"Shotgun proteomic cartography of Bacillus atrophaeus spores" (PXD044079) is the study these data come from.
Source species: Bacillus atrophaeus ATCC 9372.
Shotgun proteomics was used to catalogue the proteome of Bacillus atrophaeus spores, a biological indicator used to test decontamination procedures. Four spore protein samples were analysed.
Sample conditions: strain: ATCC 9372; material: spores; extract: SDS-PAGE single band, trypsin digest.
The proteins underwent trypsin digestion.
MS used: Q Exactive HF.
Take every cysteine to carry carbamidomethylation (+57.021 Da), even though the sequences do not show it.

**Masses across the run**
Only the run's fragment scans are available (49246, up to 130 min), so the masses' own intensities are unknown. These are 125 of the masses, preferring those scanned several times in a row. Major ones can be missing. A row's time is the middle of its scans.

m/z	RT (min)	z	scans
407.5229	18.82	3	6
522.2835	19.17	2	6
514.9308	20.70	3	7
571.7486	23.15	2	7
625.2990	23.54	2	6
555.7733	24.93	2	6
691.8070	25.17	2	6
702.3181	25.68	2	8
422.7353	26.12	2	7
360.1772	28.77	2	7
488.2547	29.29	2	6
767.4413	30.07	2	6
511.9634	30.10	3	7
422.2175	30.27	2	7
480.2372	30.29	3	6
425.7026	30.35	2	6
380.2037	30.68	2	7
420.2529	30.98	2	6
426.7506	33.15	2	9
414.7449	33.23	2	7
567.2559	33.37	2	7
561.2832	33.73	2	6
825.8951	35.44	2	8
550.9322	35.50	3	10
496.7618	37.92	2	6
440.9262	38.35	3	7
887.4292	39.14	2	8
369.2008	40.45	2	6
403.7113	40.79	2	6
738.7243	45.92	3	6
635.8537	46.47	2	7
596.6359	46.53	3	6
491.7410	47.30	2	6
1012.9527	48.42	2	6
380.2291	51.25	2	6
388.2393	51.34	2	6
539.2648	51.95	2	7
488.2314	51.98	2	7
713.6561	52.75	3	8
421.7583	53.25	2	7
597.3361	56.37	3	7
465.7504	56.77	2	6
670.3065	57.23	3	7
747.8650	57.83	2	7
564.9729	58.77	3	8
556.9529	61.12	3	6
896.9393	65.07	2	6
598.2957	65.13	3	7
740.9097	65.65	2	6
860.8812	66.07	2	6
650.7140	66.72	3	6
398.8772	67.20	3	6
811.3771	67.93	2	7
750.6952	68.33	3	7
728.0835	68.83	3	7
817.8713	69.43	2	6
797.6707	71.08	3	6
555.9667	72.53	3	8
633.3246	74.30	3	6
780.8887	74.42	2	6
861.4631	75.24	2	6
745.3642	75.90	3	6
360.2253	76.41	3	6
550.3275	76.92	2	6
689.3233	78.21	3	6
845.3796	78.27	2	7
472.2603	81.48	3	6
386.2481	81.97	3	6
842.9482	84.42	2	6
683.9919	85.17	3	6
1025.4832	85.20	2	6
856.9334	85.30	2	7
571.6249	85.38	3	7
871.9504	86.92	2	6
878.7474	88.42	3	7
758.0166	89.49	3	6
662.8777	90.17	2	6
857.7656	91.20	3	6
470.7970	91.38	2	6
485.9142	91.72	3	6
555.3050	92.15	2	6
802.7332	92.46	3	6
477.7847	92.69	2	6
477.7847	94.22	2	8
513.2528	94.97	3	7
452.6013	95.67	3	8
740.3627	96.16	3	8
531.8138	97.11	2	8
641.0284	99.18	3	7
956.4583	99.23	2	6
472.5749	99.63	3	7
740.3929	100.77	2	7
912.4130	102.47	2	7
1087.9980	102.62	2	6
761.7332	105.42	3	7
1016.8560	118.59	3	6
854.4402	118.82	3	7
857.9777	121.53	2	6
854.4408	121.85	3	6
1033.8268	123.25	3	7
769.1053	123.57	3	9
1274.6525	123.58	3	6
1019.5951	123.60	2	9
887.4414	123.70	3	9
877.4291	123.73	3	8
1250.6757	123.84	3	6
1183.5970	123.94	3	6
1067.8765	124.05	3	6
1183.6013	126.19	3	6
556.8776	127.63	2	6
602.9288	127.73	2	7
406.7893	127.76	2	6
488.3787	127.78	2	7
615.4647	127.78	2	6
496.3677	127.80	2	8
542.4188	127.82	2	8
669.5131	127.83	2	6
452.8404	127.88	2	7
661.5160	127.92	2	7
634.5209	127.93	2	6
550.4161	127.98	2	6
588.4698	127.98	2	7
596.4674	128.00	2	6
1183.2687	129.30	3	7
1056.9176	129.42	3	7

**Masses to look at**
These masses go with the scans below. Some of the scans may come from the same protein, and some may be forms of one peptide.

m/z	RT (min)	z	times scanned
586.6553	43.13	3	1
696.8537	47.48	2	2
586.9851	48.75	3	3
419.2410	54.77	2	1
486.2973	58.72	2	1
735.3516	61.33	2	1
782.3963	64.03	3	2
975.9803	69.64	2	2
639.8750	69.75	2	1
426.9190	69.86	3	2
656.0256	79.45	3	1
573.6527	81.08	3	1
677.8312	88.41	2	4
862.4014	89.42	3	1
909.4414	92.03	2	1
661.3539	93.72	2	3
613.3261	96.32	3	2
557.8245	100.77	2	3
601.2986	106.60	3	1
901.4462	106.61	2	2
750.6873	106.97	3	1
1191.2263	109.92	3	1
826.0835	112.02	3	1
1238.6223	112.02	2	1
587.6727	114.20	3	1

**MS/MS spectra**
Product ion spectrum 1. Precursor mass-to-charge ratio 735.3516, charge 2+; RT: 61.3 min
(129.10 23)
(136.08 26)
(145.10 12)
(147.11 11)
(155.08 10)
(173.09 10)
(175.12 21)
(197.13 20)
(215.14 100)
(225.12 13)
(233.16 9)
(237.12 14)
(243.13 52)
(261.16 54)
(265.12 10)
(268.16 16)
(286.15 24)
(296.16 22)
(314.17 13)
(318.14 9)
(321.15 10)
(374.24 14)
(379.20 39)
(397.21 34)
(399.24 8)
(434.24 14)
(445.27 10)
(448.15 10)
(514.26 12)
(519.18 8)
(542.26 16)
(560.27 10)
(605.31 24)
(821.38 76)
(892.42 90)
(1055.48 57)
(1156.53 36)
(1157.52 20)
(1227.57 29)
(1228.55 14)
Possible peptides:
1) ELATYASECAINK	99%
Protein: Acyl-CoA dehydrogenase (BATR1942_02810, A0ABM5LUK9)
Labelled peaks: {"y1": 147.11, "y2": 261.16, "y3": 374.24, "y4": 445.27, "y5": 605.31, "y7": 821.38, "y8": 892.42, "y9": 1055.48, "y10": 1156.53, "y11": 1227.57, "b2": 243.13, "b3": 314.17, "y1-H2O": 129.10, "b2-H2O": 225.12, "b3-H2O": 296.16, "b4-H2O": 397.21, "b5-H2O": 560.27, "a2": 215.14, "int AT-CO": 145.10, "int AT-H2O": 155.08, "int AT": 173.09, "int TY-CO": 237.12, "int TY": 265.12, "int ASEC": 448.15, "Y immonium": 136.08}

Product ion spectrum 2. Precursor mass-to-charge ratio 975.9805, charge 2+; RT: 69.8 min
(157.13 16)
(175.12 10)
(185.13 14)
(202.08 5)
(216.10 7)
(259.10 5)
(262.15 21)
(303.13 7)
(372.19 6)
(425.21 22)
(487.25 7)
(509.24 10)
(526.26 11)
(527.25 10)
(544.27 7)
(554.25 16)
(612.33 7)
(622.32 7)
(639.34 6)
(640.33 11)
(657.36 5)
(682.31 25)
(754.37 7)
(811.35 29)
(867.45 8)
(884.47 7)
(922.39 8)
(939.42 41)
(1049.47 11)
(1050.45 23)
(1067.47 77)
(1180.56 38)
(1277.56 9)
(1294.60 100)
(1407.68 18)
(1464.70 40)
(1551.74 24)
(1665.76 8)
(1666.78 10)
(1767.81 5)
Possible peptides:
1) ALTNSGINIQQEQEYSR	99%
Protein: Acyl-CoA dehydrogenase (BATR1942_02810, A0ABM5LUK9)
Labelled peaks: {"y1": 175.12, "y2": 262.15, "y3": 425.21, "y4": 554.25, "y5": 682.31, "y6": 811.35, "y7": 939.42, "y8": 1067.47, "y9": 1180.56, "y10": 1294.60, "y11": 1407.68, "y12": 1464.70, "y13": 1551.74, "b2": 185.13, "b5": 487.25, "b6": 544.27, "b7": 657.36, "y7-NH3": 922.39, "y8-H2O": 1049.47, "y8-NH3": 1050.45, "y10-NH3": 1277.56, "b6-H2O": 526.26, "b6-NH3": 527.25, "b7-H2O": 639.34, "b7-NH3": 640.33, "b8-NH3": 754.37, "b9-NH3": 867.45, "a2": 157.13, "int NS": 202.08, "int TN": 216.10, "int NSG": 259.10, "int TNS": 303.13, "int NSGI": 372.19}

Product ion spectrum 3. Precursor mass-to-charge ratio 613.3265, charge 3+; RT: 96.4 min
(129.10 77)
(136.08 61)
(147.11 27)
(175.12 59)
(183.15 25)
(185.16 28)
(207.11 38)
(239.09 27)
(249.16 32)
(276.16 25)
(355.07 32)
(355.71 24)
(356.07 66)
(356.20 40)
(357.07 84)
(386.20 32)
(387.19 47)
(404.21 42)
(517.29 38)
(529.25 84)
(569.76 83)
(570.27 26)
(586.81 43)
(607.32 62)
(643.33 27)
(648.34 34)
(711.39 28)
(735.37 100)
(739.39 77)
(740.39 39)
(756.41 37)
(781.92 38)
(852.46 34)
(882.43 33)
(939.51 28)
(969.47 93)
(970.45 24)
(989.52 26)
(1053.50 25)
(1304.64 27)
Possible peptides:
1) QFNRPIISFSMIQEK	99%
Protein: Acyl-CoA dehydrogenase (BATR1942_02810, A0ABM5LUK9)
Labelled peaks: {"y1": 147.11, "y2": 276.16, "y3": 404.21, "y4": 517.29, "y5": 648.34, "y6": 735.37, "y7": 882.43, "y8": 969.47, "b5": 643.33, "b6": 756.41, "y1-H2O": 129.10, "y3-H2O": 386.20, "y3-NH3": 387.19, "b4-NH3": 529.25, "b6-NH3": 739.39, "b7-NH3": 852.46, "b8-NH3": 939.51, "b10-H2O²⁺": 586.81, "b11-NH3": 1304.64, "prec-H2O³⁺": 607.32}

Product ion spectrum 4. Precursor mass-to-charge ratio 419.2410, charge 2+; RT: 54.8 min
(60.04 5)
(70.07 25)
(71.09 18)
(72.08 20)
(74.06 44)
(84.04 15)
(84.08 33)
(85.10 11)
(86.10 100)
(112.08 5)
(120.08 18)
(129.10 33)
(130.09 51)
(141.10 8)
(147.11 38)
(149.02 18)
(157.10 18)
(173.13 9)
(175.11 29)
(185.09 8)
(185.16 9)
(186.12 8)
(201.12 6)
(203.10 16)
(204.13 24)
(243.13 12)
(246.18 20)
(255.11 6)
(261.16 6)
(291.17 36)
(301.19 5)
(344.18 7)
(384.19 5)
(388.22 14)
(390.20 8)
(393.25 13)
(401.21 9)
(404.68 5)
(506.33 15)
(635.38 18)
Possible peptides:
1) TTELFVK	99%
Protein: Acyl-CoA dehydrogenase (BATR1942_02810, A0ABM5LUK9)
Labelled peaks: {"y1": 147.11, "y2": 246.18, "y3": 393.25, "y4": 506.33, "y5": 635.38, "b2": 203.10, "y1-H2O": 129.10, "y1-NH3": 130.09, "b2-H2O": 185.09, "a1": 74.06, "a2": 175.11, "int EL": 243.13, "int LF": 261.16, "int TEL": 344.18, "int ELF": 390.20, "V immonium": 72.08, "E-H2O immonium": 84.04, "K-NH3 immonium": 84.08, "L/I immonium": 86.10, "F immonium": 120.08}

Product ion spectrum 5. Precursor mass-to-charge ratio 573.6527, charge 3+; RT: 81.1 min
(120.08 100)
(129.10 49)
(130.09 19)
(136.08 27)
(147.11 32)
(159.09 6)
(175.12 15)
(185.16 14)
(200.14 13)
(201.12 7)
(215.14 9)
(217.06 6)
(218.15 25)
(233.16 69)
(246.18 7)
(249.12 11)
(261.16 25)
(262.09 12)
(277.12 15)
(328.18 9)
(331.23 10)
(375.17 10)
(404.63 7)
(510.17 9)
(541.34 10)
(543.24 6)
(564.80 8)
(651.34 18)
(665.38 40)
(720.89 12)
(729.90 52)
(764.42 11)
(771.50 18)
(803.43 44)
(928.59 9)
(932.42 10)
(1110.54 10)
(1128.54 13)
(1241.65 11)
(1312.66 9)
Possible peptides:
1) IFEGTNEINRLTIAK	99%
Protein: Acyl-CoA dehydrogenase (BATR1942_02810, A0ABM5LUK9)
Labelled peaks: {"y1": 147.11, "y2": 218.15, "y3": 331.23, "y8": 928.59, "y12²⁺": 665.38, "y13²⁺": 729.90, "y14²⁺": 803.43, "b2": 261.16, "y1-H2O": 129.10, "y1-NH3": 130.09, "y2-H2O": 200.14, "y2-NH3": 201.12, "y13-H2O²⁺": 720.89, "a2": 233.16, "int LT": 215.14, "int FE-CO": 249.12, "int FE": 277.12, "F immonium": 120.08}

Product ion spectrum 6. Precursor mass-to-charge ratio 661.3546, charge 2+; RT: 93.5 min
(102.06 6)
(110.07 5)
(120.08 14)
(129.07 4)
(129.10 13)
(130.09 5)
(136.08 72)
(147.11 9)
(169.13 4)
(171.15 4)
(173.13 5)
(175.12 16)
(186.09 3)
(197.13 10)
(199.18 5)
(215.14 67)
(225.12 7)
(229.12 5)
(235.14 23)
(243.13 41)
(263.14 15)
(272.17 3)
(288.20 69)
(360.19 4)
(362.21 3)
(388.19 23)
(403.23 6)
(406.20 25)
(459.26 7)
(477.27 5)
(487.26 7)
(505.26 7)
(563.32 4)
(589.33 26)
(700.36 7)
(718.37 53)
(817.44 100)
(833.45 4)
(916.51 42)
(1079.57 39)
Possible peptides:
1) EIYVVESVDIR	99%
Protein: Acyl-CoA dehydrogenase (BATR1942_02810, A0ABM5LUK9)
Labelled peaks: {"y1": 175.12, "y2": 288.20, "y3": 403.23, "y5": 589.33, "y6": 718.37, "y7": 817.44, "y8": 916.51, "y9": 1079.57, "b2": 243.13, "b3": 406.20, "b4": 505.26, "y6-H2O": 700.36, "b2-H2O": 225.12, "b3-H2O": 388.19, "b4-H2O": 487.26, "a1": 102.06, "a2": 215.14, "a4": 477.27, "int VE": 229.12, "int YV-CO": 235.14, "int YV": 263.14, "int YVV": 362.21, "Y immonium": 136.08}

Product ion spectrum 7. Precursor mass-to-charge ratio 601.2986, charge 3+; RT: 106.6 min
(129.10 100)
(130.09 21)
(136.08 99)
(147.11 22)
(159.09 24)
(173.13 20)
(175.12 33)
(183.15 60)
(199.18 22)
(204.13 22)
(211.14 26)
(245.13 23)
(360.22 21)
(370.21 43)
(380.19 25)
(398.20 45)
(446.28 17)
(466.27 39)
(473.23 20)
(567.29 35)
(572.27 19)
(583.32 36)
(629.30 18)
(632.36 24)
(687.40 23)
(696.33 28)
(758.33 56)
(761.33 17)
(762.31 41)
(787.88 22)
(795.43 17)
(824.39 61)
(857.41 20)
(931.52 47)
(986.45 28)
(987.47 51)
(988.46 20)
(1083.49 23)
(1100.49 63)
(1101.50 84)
Possible peptides:
1) IADMAISIYGAESAAYR	90%
Protein: Acyl-CoA dehydrogenase (BATR1942_02810, A0ABM5LUK9)
Labelled peaks: {"y1": 175.12, "y5": 567.29, "y6": 696.33, "y8": 824.39, "y9": 987.47, "Y immonium": 136.08}

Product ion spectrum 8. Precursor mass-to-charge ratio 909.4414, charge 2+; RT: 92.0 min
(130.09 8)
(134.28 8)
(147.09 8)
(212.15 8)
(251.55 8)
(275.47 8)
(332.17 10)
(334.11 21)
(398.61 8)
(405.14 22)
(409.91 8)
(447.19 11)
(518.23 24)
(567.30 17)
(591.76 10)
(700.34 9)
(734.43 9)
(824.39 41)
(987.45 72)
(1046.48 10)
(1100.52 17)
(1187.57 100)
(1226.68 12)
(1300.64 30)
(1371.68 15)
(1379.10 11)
Against scan 7, the neutral mass is about 15.99 Da heavier. The peaks in common include scan 7's y5, y8 and y9.
Possible peptides:
1) IADM[Oxidation]AISIYGAESAAYR	90%
Protein: Acyl-CoA dehydrogenase (BATR1942_02810, A0ABM5LUK9)
Labelled peaks: {"y5": 567.30, "y8": 824.39, "y9": 987.45, "y10": 1100.52, "y11": 1187.57, "y12": 1300.64, "y13": 1371.68, "b4": 447.19, "b5": 518.23, "b7-H2O": 700.34, "int ADM[Oxidation]": 334.11, "int ADM[Oxidation]A": 405.14}

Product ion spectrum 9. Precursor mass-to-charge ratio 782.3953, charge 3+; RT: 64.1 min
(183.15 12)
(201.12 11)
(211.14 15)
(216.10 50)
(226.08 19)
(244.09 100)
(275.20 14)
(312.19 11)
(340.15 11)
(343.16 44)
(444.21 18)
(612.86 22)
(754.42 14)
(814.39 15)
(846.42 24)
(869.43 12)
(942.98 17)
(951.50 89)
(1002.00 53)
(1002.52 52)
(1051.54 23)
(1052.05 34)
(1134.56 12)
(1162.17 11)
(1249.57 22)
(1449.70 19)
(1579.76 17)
Possible peptides:
1) NEVTPLIESIDQHDHENVKK	99%
Protein: Acyl-CoA dehydrogenase (BATR1942_02810, A0ABM5LUK9)
Labelled peaks: {"y2": 275.20, "y6": 754.42, "y7": 869.43, "y9": 1134.56, "y10": 1249.57, "y12": 1449.70, "y14²⁺": 846.42, "y16²⁺": 951.50, "y17²⁺": 1002.00, "y18²⁺": 1051.54, "b2": 244.09, "b3": 343.16, "b4": 444.21, "y16-NH3²⁺": 942.98, "b2-H2O": 226.08, "a2": 216.10, "int PL-CO": 183.15, "int VT": 201.12, "int PL": 211.14, "int TPL": 312.19}

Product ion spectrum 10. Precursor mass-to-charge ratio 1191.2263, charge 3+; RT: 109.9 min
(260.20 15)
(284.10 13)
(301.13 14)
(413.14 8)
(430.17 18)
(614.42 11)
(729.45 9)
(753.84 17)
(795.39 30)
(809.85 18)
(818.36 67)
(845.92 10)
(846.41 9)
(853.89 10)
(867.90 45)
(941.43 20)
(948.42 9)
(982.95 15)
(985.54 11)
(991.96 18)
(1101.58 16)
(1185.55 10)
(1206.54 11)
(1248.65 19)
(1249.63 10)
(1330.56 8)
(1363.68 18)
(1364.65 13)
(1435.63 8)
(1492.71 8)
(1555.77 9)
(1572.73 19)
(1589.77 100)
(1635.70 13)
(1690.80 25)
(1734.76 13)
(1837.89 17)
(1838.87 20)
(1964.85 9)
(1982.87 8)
Possible peptides:
1) WNEPFISHHESAAEVFTPEDFNEEDQLILK	99%
Protein: Acyl-CoA dehydrogenase (BATR1942_02810, A0ABM5LUK9)
Labelled peaks: {"y2": 260.20, "y5": 614.42, "y6": 729.45, "y9": 1101.58, "y10": 1248.65, "y11": 1363.68, "y12": 1492.71, "y13": 1589.77, "y13²⁺": 795.39, "y14": 1690.80, "y14²⁺": 845.92, "y15": 1837.89, "b2": 301.13, "b3": 430.17, "b12": 1435.63, "b13²⁺": 753.84, "b14": 1635.70, "b14²⁺": 818.36, "b15²⁺": 867.90, "b16²⁺": 941.43, "b17²⁺": 991.96, "y13-NH3": 1572.73, "b2-NH3": 284.10, "b3-NH3": 413.14, "b14-NH3²⁺": 809.85, "b17-H2O²⁺": 982.95, "prec-NH3³⁺": 1185.55}

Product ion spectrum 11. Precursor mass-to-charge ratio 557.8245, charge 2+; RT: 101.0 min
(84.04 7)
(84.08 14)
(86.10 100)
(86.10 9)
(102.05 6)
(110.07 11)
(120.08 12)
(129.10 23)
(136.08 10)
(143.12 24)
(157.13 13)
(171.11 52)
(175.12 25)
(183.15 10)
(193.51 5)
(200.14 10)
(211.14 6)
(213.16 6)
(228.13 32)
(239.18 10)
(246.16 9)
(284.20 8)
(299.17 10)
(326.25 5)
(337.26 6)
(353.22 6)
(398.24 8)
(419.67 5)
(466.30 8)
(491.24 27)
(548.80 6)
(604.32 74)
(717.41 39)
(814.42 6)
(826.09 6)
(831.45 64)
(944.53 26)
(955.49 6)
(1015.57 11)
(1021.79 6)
Possible peptides:
1) VALNILNMAR	99%
Protein: Acyl-CoA dehydrogenase (BATR1942_02810, A0ABM5LUK9)
Labelled peaks: {"y1": 175.12, "y2": 246.16, "y4": 491.24, "y5": 604.32, "y6": 717.41, "y7": 831.45, "y8": 944.53, "y9": 1015.57, "b2": 171.11, "b3": 284.20, "b4": 398.24, "y7-NH3": 814.42, "a2": 143.12, "int LN-CO": 200.14, "int LN": 228.13, "int ALN": 299.17, "L/I immonium": 86.10}

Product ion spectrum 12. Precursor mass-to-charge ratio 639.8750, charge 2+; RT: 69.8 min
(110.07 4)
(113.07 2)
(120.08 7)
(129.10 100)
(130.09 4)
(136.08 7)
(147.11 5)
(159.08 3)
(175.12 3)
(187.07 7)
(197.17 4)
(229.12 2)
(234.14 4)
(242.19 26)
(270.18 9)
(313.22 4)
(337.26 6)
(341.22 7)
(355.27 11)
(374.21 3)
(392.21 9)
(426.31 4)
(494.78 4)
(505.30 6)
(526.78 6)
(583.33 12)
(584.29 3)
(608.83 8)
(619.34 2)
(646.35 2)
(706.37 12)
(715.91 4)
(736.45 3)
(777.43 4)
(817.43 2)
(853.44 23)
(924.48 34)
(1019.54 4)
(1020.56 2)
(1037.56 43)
Possible peptides:
1) LKLAFSNIGTSK	99%
Protein: Acyl-CoA dehydrogenase (BATR1942_02810, A0ABM5LUK9)
Labelled peaks: {"y1": 147.11, "y2": 234.14, "y4": 392.21, "y5": 505.30, "y6": 619.34, "y7": 706.37, "y8": 853.44, "y9": 924.48, "y10": 1037.56, "y11²⁺": 583.33, "b2": 242.19, "b3": 355.27, "b4": 426.31, "y1-H2O": 129.10, "y1-NH3": 130.09, "y4-H2O": 374.21, "b3-H2O": 337.26, "int GT": 159.08, "int KLA": 313.22, "F immonium": 120.08}

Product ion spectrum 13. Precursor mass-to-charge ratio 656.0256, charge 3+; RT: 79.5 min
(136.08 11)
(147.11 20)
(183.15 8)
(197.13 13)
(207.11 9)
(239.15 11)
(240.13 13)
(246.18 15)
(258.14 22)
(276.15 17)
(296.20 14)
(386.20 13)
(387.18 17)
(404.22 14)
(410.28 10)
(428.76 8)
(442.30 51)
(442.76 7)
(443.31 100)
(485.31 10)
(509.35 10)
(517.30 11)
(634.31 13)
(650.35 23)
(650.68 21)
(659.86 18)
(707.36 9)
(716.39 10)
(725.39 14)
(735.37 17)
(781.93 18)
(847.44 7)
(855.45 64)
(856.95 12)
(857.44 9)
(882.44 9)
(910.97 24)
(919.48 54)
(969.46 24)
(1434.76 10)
Against scan 3, this peptide measures about 128.10 Da heavier. Shared peaks include scan 3's y1, y2, y3, y4, y6, y7 and y8.
Possible peptides:
1) KQFNRPIISFSMIQEK	99%
Protein: Acyl-CoA dehydrogenase (BATR1942_02810, A0ABM5LUK9)
Labelled peaks: {"y1": 147.11, "y2": 276.15, "y3": 404.22, "y4": 517.30, "y6": 735.37, "y7": 882.44, "y8": 969.46, "y14²⁺": 855.45, "y15²⁺": 919.48, "b7²⁺": 442.76, "b11²⁺": 659.86, "b12²⁺": 725.39, "b13²⁺": 781.93, "y2-H2O": 258.14, "y3-H2O": 386.20, "y3-NH3": 387.18, "y15-NH3²⁺": 910.97, "b2-H2O": 239.15, "b2-NH3": 240.13, "b12-H2O²⁺": 716.39, "prec-NH3³⁺": 650.35}

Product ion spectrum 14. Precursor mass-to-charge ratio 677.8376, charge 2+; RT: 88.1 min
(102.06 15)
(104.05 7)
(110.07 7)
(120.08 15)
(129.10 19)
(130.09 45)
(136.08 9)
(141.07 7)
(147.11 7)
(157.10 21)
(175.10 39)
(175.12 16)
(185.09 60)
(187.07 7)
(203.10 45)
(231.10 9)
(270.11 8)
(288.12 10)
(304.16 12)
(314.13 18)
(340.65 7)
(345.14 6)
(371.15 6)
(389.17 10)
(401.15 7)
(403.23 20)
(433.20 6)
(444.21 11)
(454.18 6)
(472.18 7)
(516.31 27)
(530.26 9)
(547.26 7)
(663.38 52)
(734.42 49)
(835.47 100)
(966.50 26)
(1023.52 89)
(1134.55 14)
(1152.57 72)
Possible peptides:
1) TTEGMTAFIVER	99%
Protein: Acyl-CoA dehydrogenase (BATR1942_02810, A0ABM5LUK9)
Labelled peaks: {"y1": 175.12, "y2": 304.16, "y3": 403.23, "y4": 516.31, "y5": 663.38, "y6": 734.42, "y7": 835.47, "y8": 966.50, "y9": 1023.52, "y10": 1152.57, "b2": 203.10, "b4": 389.17, "y10-H2O": 1134.55, "b2-H2O": 185.09, "b3-H2O": 314.13, "b4-H2O": 371.15, "a2": 175.10, "int EG": 187.07, "int TE": 231.10, "int TEG-H2O": 270.11, "int TEG": 288.12, "E immonium": 102.06, "M immonium": 104.05, "F immonium": 120.08}

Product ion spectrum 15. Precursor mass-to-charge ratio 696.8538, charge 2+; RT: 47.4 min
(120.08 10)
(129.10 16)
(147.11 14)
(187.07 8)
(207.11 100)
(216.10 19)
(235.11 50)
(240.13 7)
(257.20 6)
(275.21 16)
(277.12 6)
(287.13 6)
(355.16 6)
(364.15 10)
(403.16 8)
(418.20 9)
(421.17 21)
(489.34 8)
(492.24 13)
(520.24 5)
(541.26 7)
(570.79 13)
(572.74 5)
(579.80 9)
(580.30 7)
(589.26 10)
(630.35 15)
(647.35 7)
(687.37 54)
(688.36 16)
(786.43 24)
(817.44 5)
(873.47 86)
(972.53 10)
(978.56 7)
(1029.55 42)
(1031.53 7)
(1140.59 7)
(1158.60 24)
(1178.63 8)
Possible peptides:
1) SFEGVSVGPEEKK	99%
Protein: Acyl-CoA dehydrogenase (BATR1942_02810, A0ABM5LUK9)
Labelled peaks: {"y1": 147.11, "y2": 275.21, "y5": 630.35, "y6": 687.37, "y7": 786.43, "y8": 873.47, "y9": 972.53, "y10": 1029.55, "y11": 1158.60, "y11²⁺": 579.80, "b2": 235.11, "b3": 364.15, "b4": 421.17, "b5": 520.24, "y1-H2O": 129.10, "y2-H2O": 257.20, "y11-H2O": 1140.59, "y11-H2O²⁺": 570.79, "b4-H2O": 403.16, "b6-H2O": 589.26, "a2": 207.11, "a5": 492.24, "int EG": 187.07, "int FE": 277.12, "F immonium": 120.08}
Likely also present: TNAENEFVTIKK, 2+, precursor 697.37. Ions: b2 216.10, b3 287.13, y4 489.34, y8 978.56, y10 1178.63

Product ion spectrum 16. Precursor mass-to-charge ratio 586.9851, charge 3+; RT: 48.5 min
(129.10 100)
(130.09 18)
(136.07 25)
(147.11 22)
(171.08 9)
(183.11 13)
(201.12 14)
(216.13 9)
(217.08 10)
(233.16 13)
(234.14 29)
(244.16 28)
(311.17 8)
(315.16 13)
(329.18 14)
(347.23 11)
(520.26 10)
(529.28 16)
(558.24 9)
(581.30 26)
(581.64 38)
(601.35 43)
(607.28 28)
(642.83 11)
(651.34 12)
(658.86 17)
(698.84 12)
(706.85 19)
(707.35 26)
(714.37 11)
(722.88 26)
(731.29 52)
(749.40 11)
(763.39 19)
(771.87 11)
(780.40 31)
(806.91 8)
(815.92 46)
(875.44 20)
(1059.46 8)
Possible peptides:
1) KADQN[Deamidated]GGIRLETQLSK	99%
Protein: Acyl-CoA dehydrogenase (BATR1942_02810, A0ABM5LUK9)
Labelled peaks: {"y1": 147.11, "y2": 234.14, "y3": 347.23, "y11²⁺": 601.35, "y12²⁺": 658.86, "y13²⁺": 722.88, "y14²⁺": 780.40, "y15²⁺": 815.92, "b3": 315.16, "b5": 558.24, "b12²⁺": 642.83, "b13²⁺": 706.85, "b14²⁺": 763.39, "b15²⁺": 806.91, "y1-H2O": 129.10, "y1-NH3": 130.09, "y2-H2O": 216.13, "y13-NH3²⁺": 714.37, "y14-NH3²⁺": 771.87, "b2-NH3": 183.11, "prec-NH3³⁺": 581.30, "int LS": 201.12, "int QLS-H2O": 311.17, "int QLS": 329.18, "prec-NH3³⁺ iso1": 581.64, "b13²⁺ iso1": 707.35}

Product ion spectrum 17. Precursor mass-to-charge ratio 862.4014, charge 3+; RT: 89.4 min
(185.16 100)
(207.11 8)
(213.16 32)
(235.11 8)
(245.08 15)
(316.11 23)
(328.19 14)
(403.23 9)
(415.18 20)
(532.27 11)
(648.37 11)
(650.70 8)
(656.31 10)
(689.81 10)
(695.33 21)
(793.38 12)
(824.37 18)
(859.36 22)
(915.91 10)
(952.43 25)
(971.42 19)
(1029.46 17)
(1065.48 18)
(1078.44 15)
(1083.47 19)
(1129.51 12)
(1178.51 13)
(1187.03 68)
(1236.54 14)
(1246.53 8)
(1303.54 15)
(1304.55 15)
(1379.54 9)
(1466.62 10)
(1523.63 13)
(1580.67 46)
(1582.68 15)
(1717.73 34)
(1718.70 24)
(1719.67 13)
Possible peptides:
1) IVDEAVQIHGGYGYMQEYEVER	99%
Protein: Acyl-CoA dehydrogenase (BATR1942_02810, A0ABM5LUK9)
Labelled peaks: {"y3": 403.23, "y4": 532.27, "y5": 695.33, "y6": 824.37, "y7": 952.43, "y8": 1083.47, "y9": 1246.53, "y10": 1303.54, "y11": 1466.62, "y12": 1523.63, "y13": 1580.67, "y14": 1717.73, "y14²⁺": 859.36, "y15²⁺": 915.91, "y17²⁺": 1029.46, "y19²⁺": 1129.51, "y20²⁺": 1187.03, "y21²⁺": 1236.54, "b2": 213.16, "b3": 328.19, "y8-H2O": 1065.48, "y16-NH3²⁺": 971.42, "y20-NH3²⁺": 1178.51, "a2": 185.16, "int DE": 245.08, "int DEA": 316.11, "int VDEA": 415.18, "y10 iso1": 1304.55}

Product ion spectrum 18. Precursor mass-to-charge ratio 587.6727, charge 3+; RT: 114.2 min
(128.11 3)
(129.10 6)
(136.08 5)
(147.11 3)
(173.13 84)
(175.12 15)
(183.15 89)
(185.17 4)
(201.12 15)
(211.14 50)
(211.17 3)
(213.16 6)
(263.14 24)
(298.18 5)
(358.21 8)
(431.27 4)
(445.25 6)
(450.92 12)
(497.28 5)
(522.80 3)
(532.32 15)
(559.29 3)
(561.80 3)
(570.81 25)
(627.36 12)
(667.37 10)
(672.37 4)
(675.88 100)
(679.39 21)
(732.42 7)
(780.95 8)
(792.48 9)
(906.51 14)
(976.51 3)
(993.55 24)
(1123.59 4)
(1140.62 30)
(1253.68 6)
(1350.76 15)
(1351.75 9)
Possible peptides:
1) SLPLPLFSNLFTQKR	99%
Protein: Acyl-CoA dehydrogenase (BATR1942_02810, A0ABM5LUK9)
Labelled peaks: {"y1": 175.12, "y3": 431.27, "y4": 532.32, "y5": 679.39, "y6": 792.48, "y7": 906.51, "y8": 993.55, "y8²⁺": 497.28, "y9": 1140.62, "y9²⁺": 570.81, "y10": 1253.68, "y10²⁺": 627.36, "y11": 1350.76, "y11²⁺": 675.88, "y12²⁺": 732.42, "y13²⁺": 780.95, "b2": 201.12, "b3": 298.18, "y7-NH3²⁺": 445.25, "y8-NH3": 976.51, "y9-NH3": 1123.59, "y9-H2O²⁺": 561.80, "y11-NH3²⁺": 667.37, "a2": 173.13, "int LP-CO": 183.15, "int LP": 211.14, "int PLF": 358.21, "int PLFSN": 559.29, "int PLFSNL": 672.37}

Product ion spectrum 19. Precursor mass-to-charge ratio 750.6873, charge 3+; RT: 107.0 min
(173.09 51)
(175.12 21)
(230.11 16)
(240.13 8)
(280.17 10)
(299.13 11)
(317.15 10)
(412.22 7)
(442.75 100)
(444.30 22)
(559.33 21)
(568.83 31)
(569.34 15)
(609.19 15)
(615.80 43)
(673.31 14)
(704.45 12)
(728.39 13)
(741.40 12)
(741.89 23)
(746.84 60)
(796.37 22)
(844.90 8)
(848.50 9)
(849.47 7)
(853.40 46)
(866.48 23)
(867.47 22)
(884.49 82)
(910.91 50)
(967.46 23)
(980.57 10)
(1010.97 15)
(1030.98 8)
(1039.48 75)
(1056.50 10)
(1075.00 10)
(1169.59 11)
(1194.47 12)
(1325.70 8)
Possible peptides:
1) TAGSLDNVFDCADPLDDRLR	99%
Protein: Acyl-CoA dehydrogenase (BATR1942_02810, A0ABM5LUK9)
Labelled peaks: {"y1": 175.12, "y3": 444.30, "y4": 559.33, "y4²⁺": 280.17, "y7": 884.49, "y7²⁺": 442.75, "y10²⁺": 615.80, "y11²⁺": 673.31, "y12²⁺": 746.84, "y13²⁺": 796.37, "y14²⁺": 853.40, "y15²⁺": 910.91, "y16²⁺": 967.46, "y17²⁺": 1010.97, "y18²⁺": 1039.48, "y19²⁺": 1075.00, "b2": 173.09, "b3": 230.11, "b4": 317.15, "y7-H2O": 866.48, "y7-NH3": 867.47, "y18-NH3²⁺": 1030.98, "b4-H2O": 299.13, "b5-H2O": 412.22}

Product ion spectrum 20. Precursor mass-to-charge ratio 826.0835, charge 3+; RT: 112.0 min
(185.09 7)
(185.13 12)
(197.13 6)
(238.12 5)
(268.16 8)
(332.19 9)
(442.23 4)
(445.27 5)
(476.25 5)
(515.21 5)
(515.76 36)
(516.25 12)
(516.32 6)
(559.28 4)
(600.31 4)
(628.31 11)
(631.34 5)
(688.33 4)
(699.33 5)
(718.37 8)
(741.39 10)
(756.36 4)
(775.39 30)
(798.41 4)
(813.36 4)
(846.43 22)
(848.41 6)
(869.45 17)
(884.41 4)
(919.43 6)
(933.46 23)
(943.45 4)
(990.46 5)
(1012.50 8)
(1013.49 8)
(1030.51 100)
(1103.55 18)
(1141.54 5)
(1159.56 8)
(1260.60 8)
Possible peptides:
1) LAAGEWIGAYALTEPSAGSDALNAK	99%
Protein: Acyl-CoA dehydrogenase (BATR1942_02810, A0ABM5LUK9)
Labelled peaks: {"y3": 332.19, "y4": 445.27, "y6": 631.34, "y7": 718.37, "y8": 775.39, "y9": 846.43, "y10": 933.46, "y11": 1030.51, "y11²⁺": 515.76, "y12": 1159.56, "y13": 1260.60, "b2": 185.13, "b5": 442.23, "b6": 628.31, "b7": 741.39, "b8": 798.41, "b9": 869.45, "b11": 1103.55, "y11-H2O": 1012.50, "y11-NH3": 1013.49, "y12-H2O": 1141.54, "a6": 600.31, "int PS": 185.09, "int PSAGSD": 515.21}

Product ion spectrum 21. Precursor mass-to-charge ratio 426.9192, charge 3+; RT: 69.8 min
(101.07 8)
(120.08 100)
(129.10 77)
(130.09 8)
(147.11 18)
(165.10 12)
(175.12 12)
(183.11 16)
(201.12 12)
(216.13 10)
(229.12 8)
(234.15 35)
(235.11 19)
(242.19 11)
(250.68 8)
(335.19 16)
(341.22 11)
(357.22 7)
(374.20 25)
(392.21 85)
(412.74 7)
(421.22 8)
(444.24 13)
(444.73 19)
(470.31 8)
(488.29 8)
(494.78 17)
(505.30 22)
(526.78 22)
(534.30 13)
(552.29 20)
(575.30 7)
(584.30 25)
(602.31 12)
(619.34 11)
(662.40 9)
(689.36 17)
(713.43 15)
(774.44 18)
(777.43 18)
The same neutral mass as scan 12, in a different charge state and at about the same time. Shared peaks include scan 12's b2, y1, y2, y4, y5 and y6.
Possible peptides:
1) LKLAFSNIGTSK	99%
Protein: Acyl-CoA dehydrogenase (BATR1942_02810, A0ABM5LUK9)
Labelled peaks: {"y1": 147.11, "y2": 234.15, "y3": 335.19, "y4": 392.21, "y5": 505.30, "y6": 619.34, "b2": 242.19, "b7": 774.44, "y1-H2O": 129.10, "y1-NH3": 130.09, "y2-H2O": 216.13, "y4-H2O": 374.20, "y6-NH3": 602.31, "int FS": 235.11, "F immonium": 120.08}
Likely also present: LDFQDKLM[Oxidation]VR, 3+, precursor 427.56. Ions: y1 175.12, b2 229.12, y3 421.22, y4 534.30, y5 662.40, y6 777.43

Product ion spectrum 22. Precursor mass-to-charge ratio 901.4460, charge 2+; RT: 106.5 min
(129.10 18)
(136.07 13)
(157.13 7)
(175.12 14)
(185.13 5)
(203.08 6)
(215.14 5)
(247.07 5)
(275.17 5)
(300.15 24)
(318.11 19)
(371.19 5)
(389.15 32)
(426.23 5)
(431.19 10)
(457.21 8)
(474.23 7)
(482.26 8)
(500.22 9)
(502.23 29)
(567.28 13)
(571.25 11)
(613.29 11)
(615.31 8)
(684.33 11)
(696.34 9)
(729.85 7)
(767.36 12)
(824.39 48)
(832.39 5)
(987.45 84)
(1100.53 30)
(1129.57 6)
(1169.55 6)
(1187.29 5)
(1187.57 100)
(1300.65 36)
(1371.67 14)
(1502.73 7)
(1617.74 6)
The same neutral mass as scan 7, at another charge and at about the same time. Recurring here: that scan's y1, y5, y6, y8 and y9.
Possible peptides:
1) IADMAISIYGAESAAYR	99%
Protein: Acyl-CoA dehydrogenase (BATR1942_02810, A0ABM5LUK9)
Labelled peaks: {"y1": 175.12, "y5": 567.28, "y6": 696.34, "y7": 767.36, "y8": 824.39, "y9": 987.45, "y10": 1100.53, "y11": 1187.57, "y12": 1300.65, "y13": 1371.67, "y14": 1502.73, "y15": 1617.74, "b2": 185.13, "b3": 300.15, "b4": 431.19, "b5": 502.23, "b6": 615.31, "y11-H2O": 1169.55, "b7-H2O": 684.33, "a2": 157.13, "a5": 474.23, "int MA": 203.08, "int DM": 247.07, "int ADM": 318.11, "int ADMA": 389.15, "Y immonium": 136.07}

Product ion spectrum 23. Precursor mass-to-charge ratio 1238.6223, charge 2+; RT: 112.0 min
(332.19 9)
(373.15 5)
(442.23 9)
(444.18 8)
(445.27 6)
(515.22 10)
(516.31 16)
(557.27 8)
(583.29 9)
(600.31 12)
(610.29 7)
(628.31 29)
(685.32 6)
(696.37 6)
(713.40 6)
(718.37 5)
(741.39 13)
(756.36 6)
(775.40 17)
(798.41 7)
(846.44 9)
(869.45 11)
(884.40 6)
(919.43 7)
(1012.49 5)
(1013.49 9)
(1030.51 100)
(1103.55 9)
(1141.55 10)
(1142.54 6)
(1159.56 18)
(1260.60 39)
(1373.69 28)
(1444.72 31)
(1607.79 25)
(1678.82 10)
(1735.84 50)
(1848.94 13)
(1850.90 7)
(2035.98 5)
Same neutral mass as scan 20, in a different charge state and at about the same time. Recurring here: that scan's y3, y4, y7, y8, y9, y11, y12 and y13.
Possible peptides:
1) LAAGEWIGAYALTEPSAGSDALNAK	99%
Protein: Acyl-CoA dehydrogenase (BATR1942_02810, A0ABM5LUK9)
Labelled peaks: {"y3": 332.19, "y4": 445.27, "y5": 516.31, "y7": 718.37, "y8": 775.40, "y9": 846.44, "y11": 1030.51, "y12": 1159.56, "y13": 1260.60, "y14": 1373.69, "y15": 1444.72, "y16": 1607.79, "y17": 1678.82, "y18": 1735.84, "y19": 1848.94, "b5": 442.23, "b6": 628.31, "b7": 741.39, "b8": 798.41, "b9": 869.45, "b11": 1103.55, "y11-H2O": 1012.49, "y11-NH3": 1013.49, "y12-H2O": 1141.55, "y12-NH3": 1142.54, "b6-H2O": 610.29, "a6": 600.31, "a7": 713.40, "int GEW": 373.15, "int AGEW": 444.18}

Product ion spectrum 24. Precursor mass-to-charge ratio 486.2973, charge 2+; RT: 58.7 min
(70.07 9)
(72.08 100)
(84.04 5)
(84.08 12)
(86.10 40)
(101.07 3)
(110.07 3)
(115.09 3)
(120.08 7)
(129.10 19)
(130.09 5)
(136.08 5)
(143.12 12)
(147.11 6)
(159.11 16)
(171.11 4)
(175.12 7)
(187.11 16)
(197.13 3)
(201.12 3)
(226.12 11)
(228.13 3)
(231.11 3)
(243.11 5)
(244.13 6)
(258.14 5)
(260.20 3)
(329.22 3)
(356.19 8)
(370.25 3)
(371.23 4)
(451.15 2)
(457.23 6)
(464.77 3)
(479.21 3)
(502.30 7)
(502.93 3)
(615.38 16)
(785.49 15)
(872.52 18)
Possible peptides:
1) VSGIINQIK	99%
Protein: Master regulator for biofilm formation (BATR1942_06315, A0ABN3ZBG9)
Labelled peaks: {"y1": 147.11, "y2": 260.20, "y4": 502.30, "y5": 615.38, "y7": 785.49, "y8": 872.52, "b2": 187.11, "b3": 244.13, "y1-H2O": 129.10, "y1-NH3": 130.09, "y3-H2O": 370.25, "y3-NH3": 371.23, "b3-H2O": 226.12, "a2": 159.11, "int GI-CO": 143.12, "int GI": 171.11, "int IN": 228.13, "int NQ": 243.11, "int SGI": 258.14, "int INQ": 356.19, "V immonium": 72.08, "Q-NH3 immonium": 84.04, "K-NH3 immonium": 84.08, "L/I immonium": 86.10, "Q immonium": 101.07}

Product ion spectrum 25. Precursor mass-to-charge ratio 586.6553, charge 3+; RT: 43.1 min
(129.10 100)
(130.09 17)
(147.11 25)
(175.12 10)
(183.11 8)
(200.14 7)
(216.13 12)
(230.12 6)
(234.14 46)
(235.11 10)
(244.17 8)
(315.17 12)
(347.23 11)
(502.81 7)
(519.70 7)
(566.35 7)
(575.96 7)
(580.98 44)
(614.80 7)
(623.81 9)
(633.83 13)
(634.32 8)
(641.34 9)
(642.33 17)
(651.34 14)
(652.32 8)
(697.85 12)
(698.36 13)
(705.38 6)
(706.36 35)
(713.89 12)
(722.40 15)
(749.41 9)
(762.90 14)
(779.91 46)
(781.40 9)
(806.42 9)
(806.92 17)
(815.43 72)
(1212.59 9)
Against scan 16, this peptide measures about 0.99 Da lighter. Shared peaks include scan 16's b3, y1, y2 and y3. Moved by the same mass, divided by the ion's charge: scan 16's b12²⁺ to 642.33, b13²⁺ to 706.36, b14²⁺ to 762.90, b15²⁺ to 806.42, y13²⁺ to 722.40.
Possible peptides:
1) KADQNGGIRLETQLSK	99%
Protein: Acyl-CoA dehydrogenase (BATR1942_02810, A0ABM5LUK9)
Labelled peaks: {"y1": 147.11, "y2": 234.14, "y3": 347.23, "y6": 705.38, "y13²⁺": 722.40, "y14²⁺": 779.91, "y15²⁺": 815.43, "b2": 200.14, "b3": 315.17, "b12²⁺": 642.33, "b13²⁺": 706.36, "b14²⁺": 762.90, "b15²⁺": 806.42, "y1-H2O": 129.10, "y1-NH3": 130.09, "y2-H2O": 216.13, "y13-NH3²⁺": 713.89, "y15-NH3²⁺": 806.92, "b2-NH3": 183.11, "b12-NH3²⁺": 633.83, "b13-NH3²⁺": 697.85, "prec-NH3³⁺": 580.98, "b13-NH3²⁺ iso1": 698.36}

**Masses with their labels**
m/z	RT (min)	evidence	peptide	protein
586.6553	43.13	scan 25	KADQNGGIRLETQLSK	Acyl-CoA dehydrogenase (A0ABM5LUK9)
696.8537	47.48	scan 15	SFEGVSVGPEEKK	Acyl-CoA dehydrogenase (A0ABM5LUK9)
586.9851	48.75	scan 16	KADQN[Deamidated]GGIRLETQLSK	Acyl-CoA dehydrogenase (A0ABM5LUK9)
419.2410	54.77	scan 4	TTELFVK	Acyl-CoA dehydrogenase (A0ABM5LUK9)
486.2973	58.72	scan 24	VSGIINQIK	Master regulator for biofilm formation (A0ABN3ZBG9)
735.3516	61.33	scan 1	ELATYASECAINK	Acyl-CoA dehydrogenase (A0ABM5LUK9)
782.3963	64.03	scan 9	NEVTPLIESIDQHDHENVKK	Acyl-CoA dehydrogenase (A0ABM5LUK9)
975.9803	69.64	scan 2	ALTNSGINIQQEQEYSR	Acyl-CoA dehydrogenase (A0ABM5LUK9)
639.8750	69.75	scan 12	LKLAFSNIGTSK	Acyl-CoA dehydrogenase (A0ABM5LUK9)
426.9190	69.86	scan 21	LKLAFSNIGTSK	Acyl-CoA dehydrogenase (A0ABM5LUK9)
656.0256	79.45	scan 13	KQFNRPIISFSMIQEK	Acyl-CoA dehydrogenase (A0ABM5LUK9)
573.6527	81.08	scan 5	IFEGTNEINRLTIAK	Acyl-CoA dehydrogenase (A0ABM5LUK9)
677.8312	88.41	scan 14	TTEGMTAFIVER	Acyl-CoA dehydrogenase (A0ABM5LUK9)
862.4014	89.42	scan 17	IVDEAVQIHGGYGYMQEYEVER	Acyl-CoA dehydrogenase (A0ABM5LUK9)
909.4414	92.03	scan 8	IADM[Oxidation]AISIYGAESAAYR	Acyl-CoA dehydrogenase (A0ABM5LUK9)
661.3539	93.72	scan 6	EIYVVESVDIR	Acyl-CoA dehydrogenase (A0ABM5LUK9)
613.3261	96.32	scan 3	QFNRPIISFSMIQEK	Acyl-CoA dehydrogenase (A0ABM5LUK9)
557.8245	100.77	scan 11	VALNILNMAR	Acyl-CoA dehydrogenase (A0ABM5LUK9)
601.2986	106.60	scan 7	IADMAISIYGAESAAYR	Acyl-CoA dehydrogenase (A0ABM5LUK9)
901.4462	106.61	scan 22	IADMAISIYGAESAAYR	Acyl-CoA dehydrogenase (A0ABM5LUK9)
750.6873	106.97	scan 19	TAGSLDNVFDCADPLDDRLR	Acyl-CoA dehydrogenase (A0ABM5LUK9)
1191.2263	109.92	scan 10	WNEPFISHHESAAEVFTPEDFNEEDQLILK	Acyl-CoA dehydrogenase (A0ABM5LUK9)
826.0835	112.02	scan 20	LAAGEWIGAYALTEPSAGSDALNAK	Acyl-CoA dehydrogenase (A0ABM5LUK9)
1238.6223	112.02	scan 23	LAAGEWIGAYALTEPSAGSDALNAK	Acyl-CoA dehydrogenase (A0ABM5LUK9)
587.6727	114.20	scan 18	SLPLPLFSNLFTQKR	Acyl-CoA dehydrogenase (A0ABM5LUK9)

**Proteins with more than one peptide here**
- Scans 1, 2, 3, 4, 5, 6, 7, 8, 9, 10, 11, 12, 13, 14, 15, 16, 17, 18, 19, 20, 21, 22, 23 and 25: 19 peptides of Acyl-CoA dehydrogenase (BATR1942_02810, A0ABM5LUK9). These scans cover residues 8-64, 137-161, 197-221, 254-275, 289-354, 364-385, 395-409, 414-429, 451-467, 475-485 and 543-557 of its 571 residues.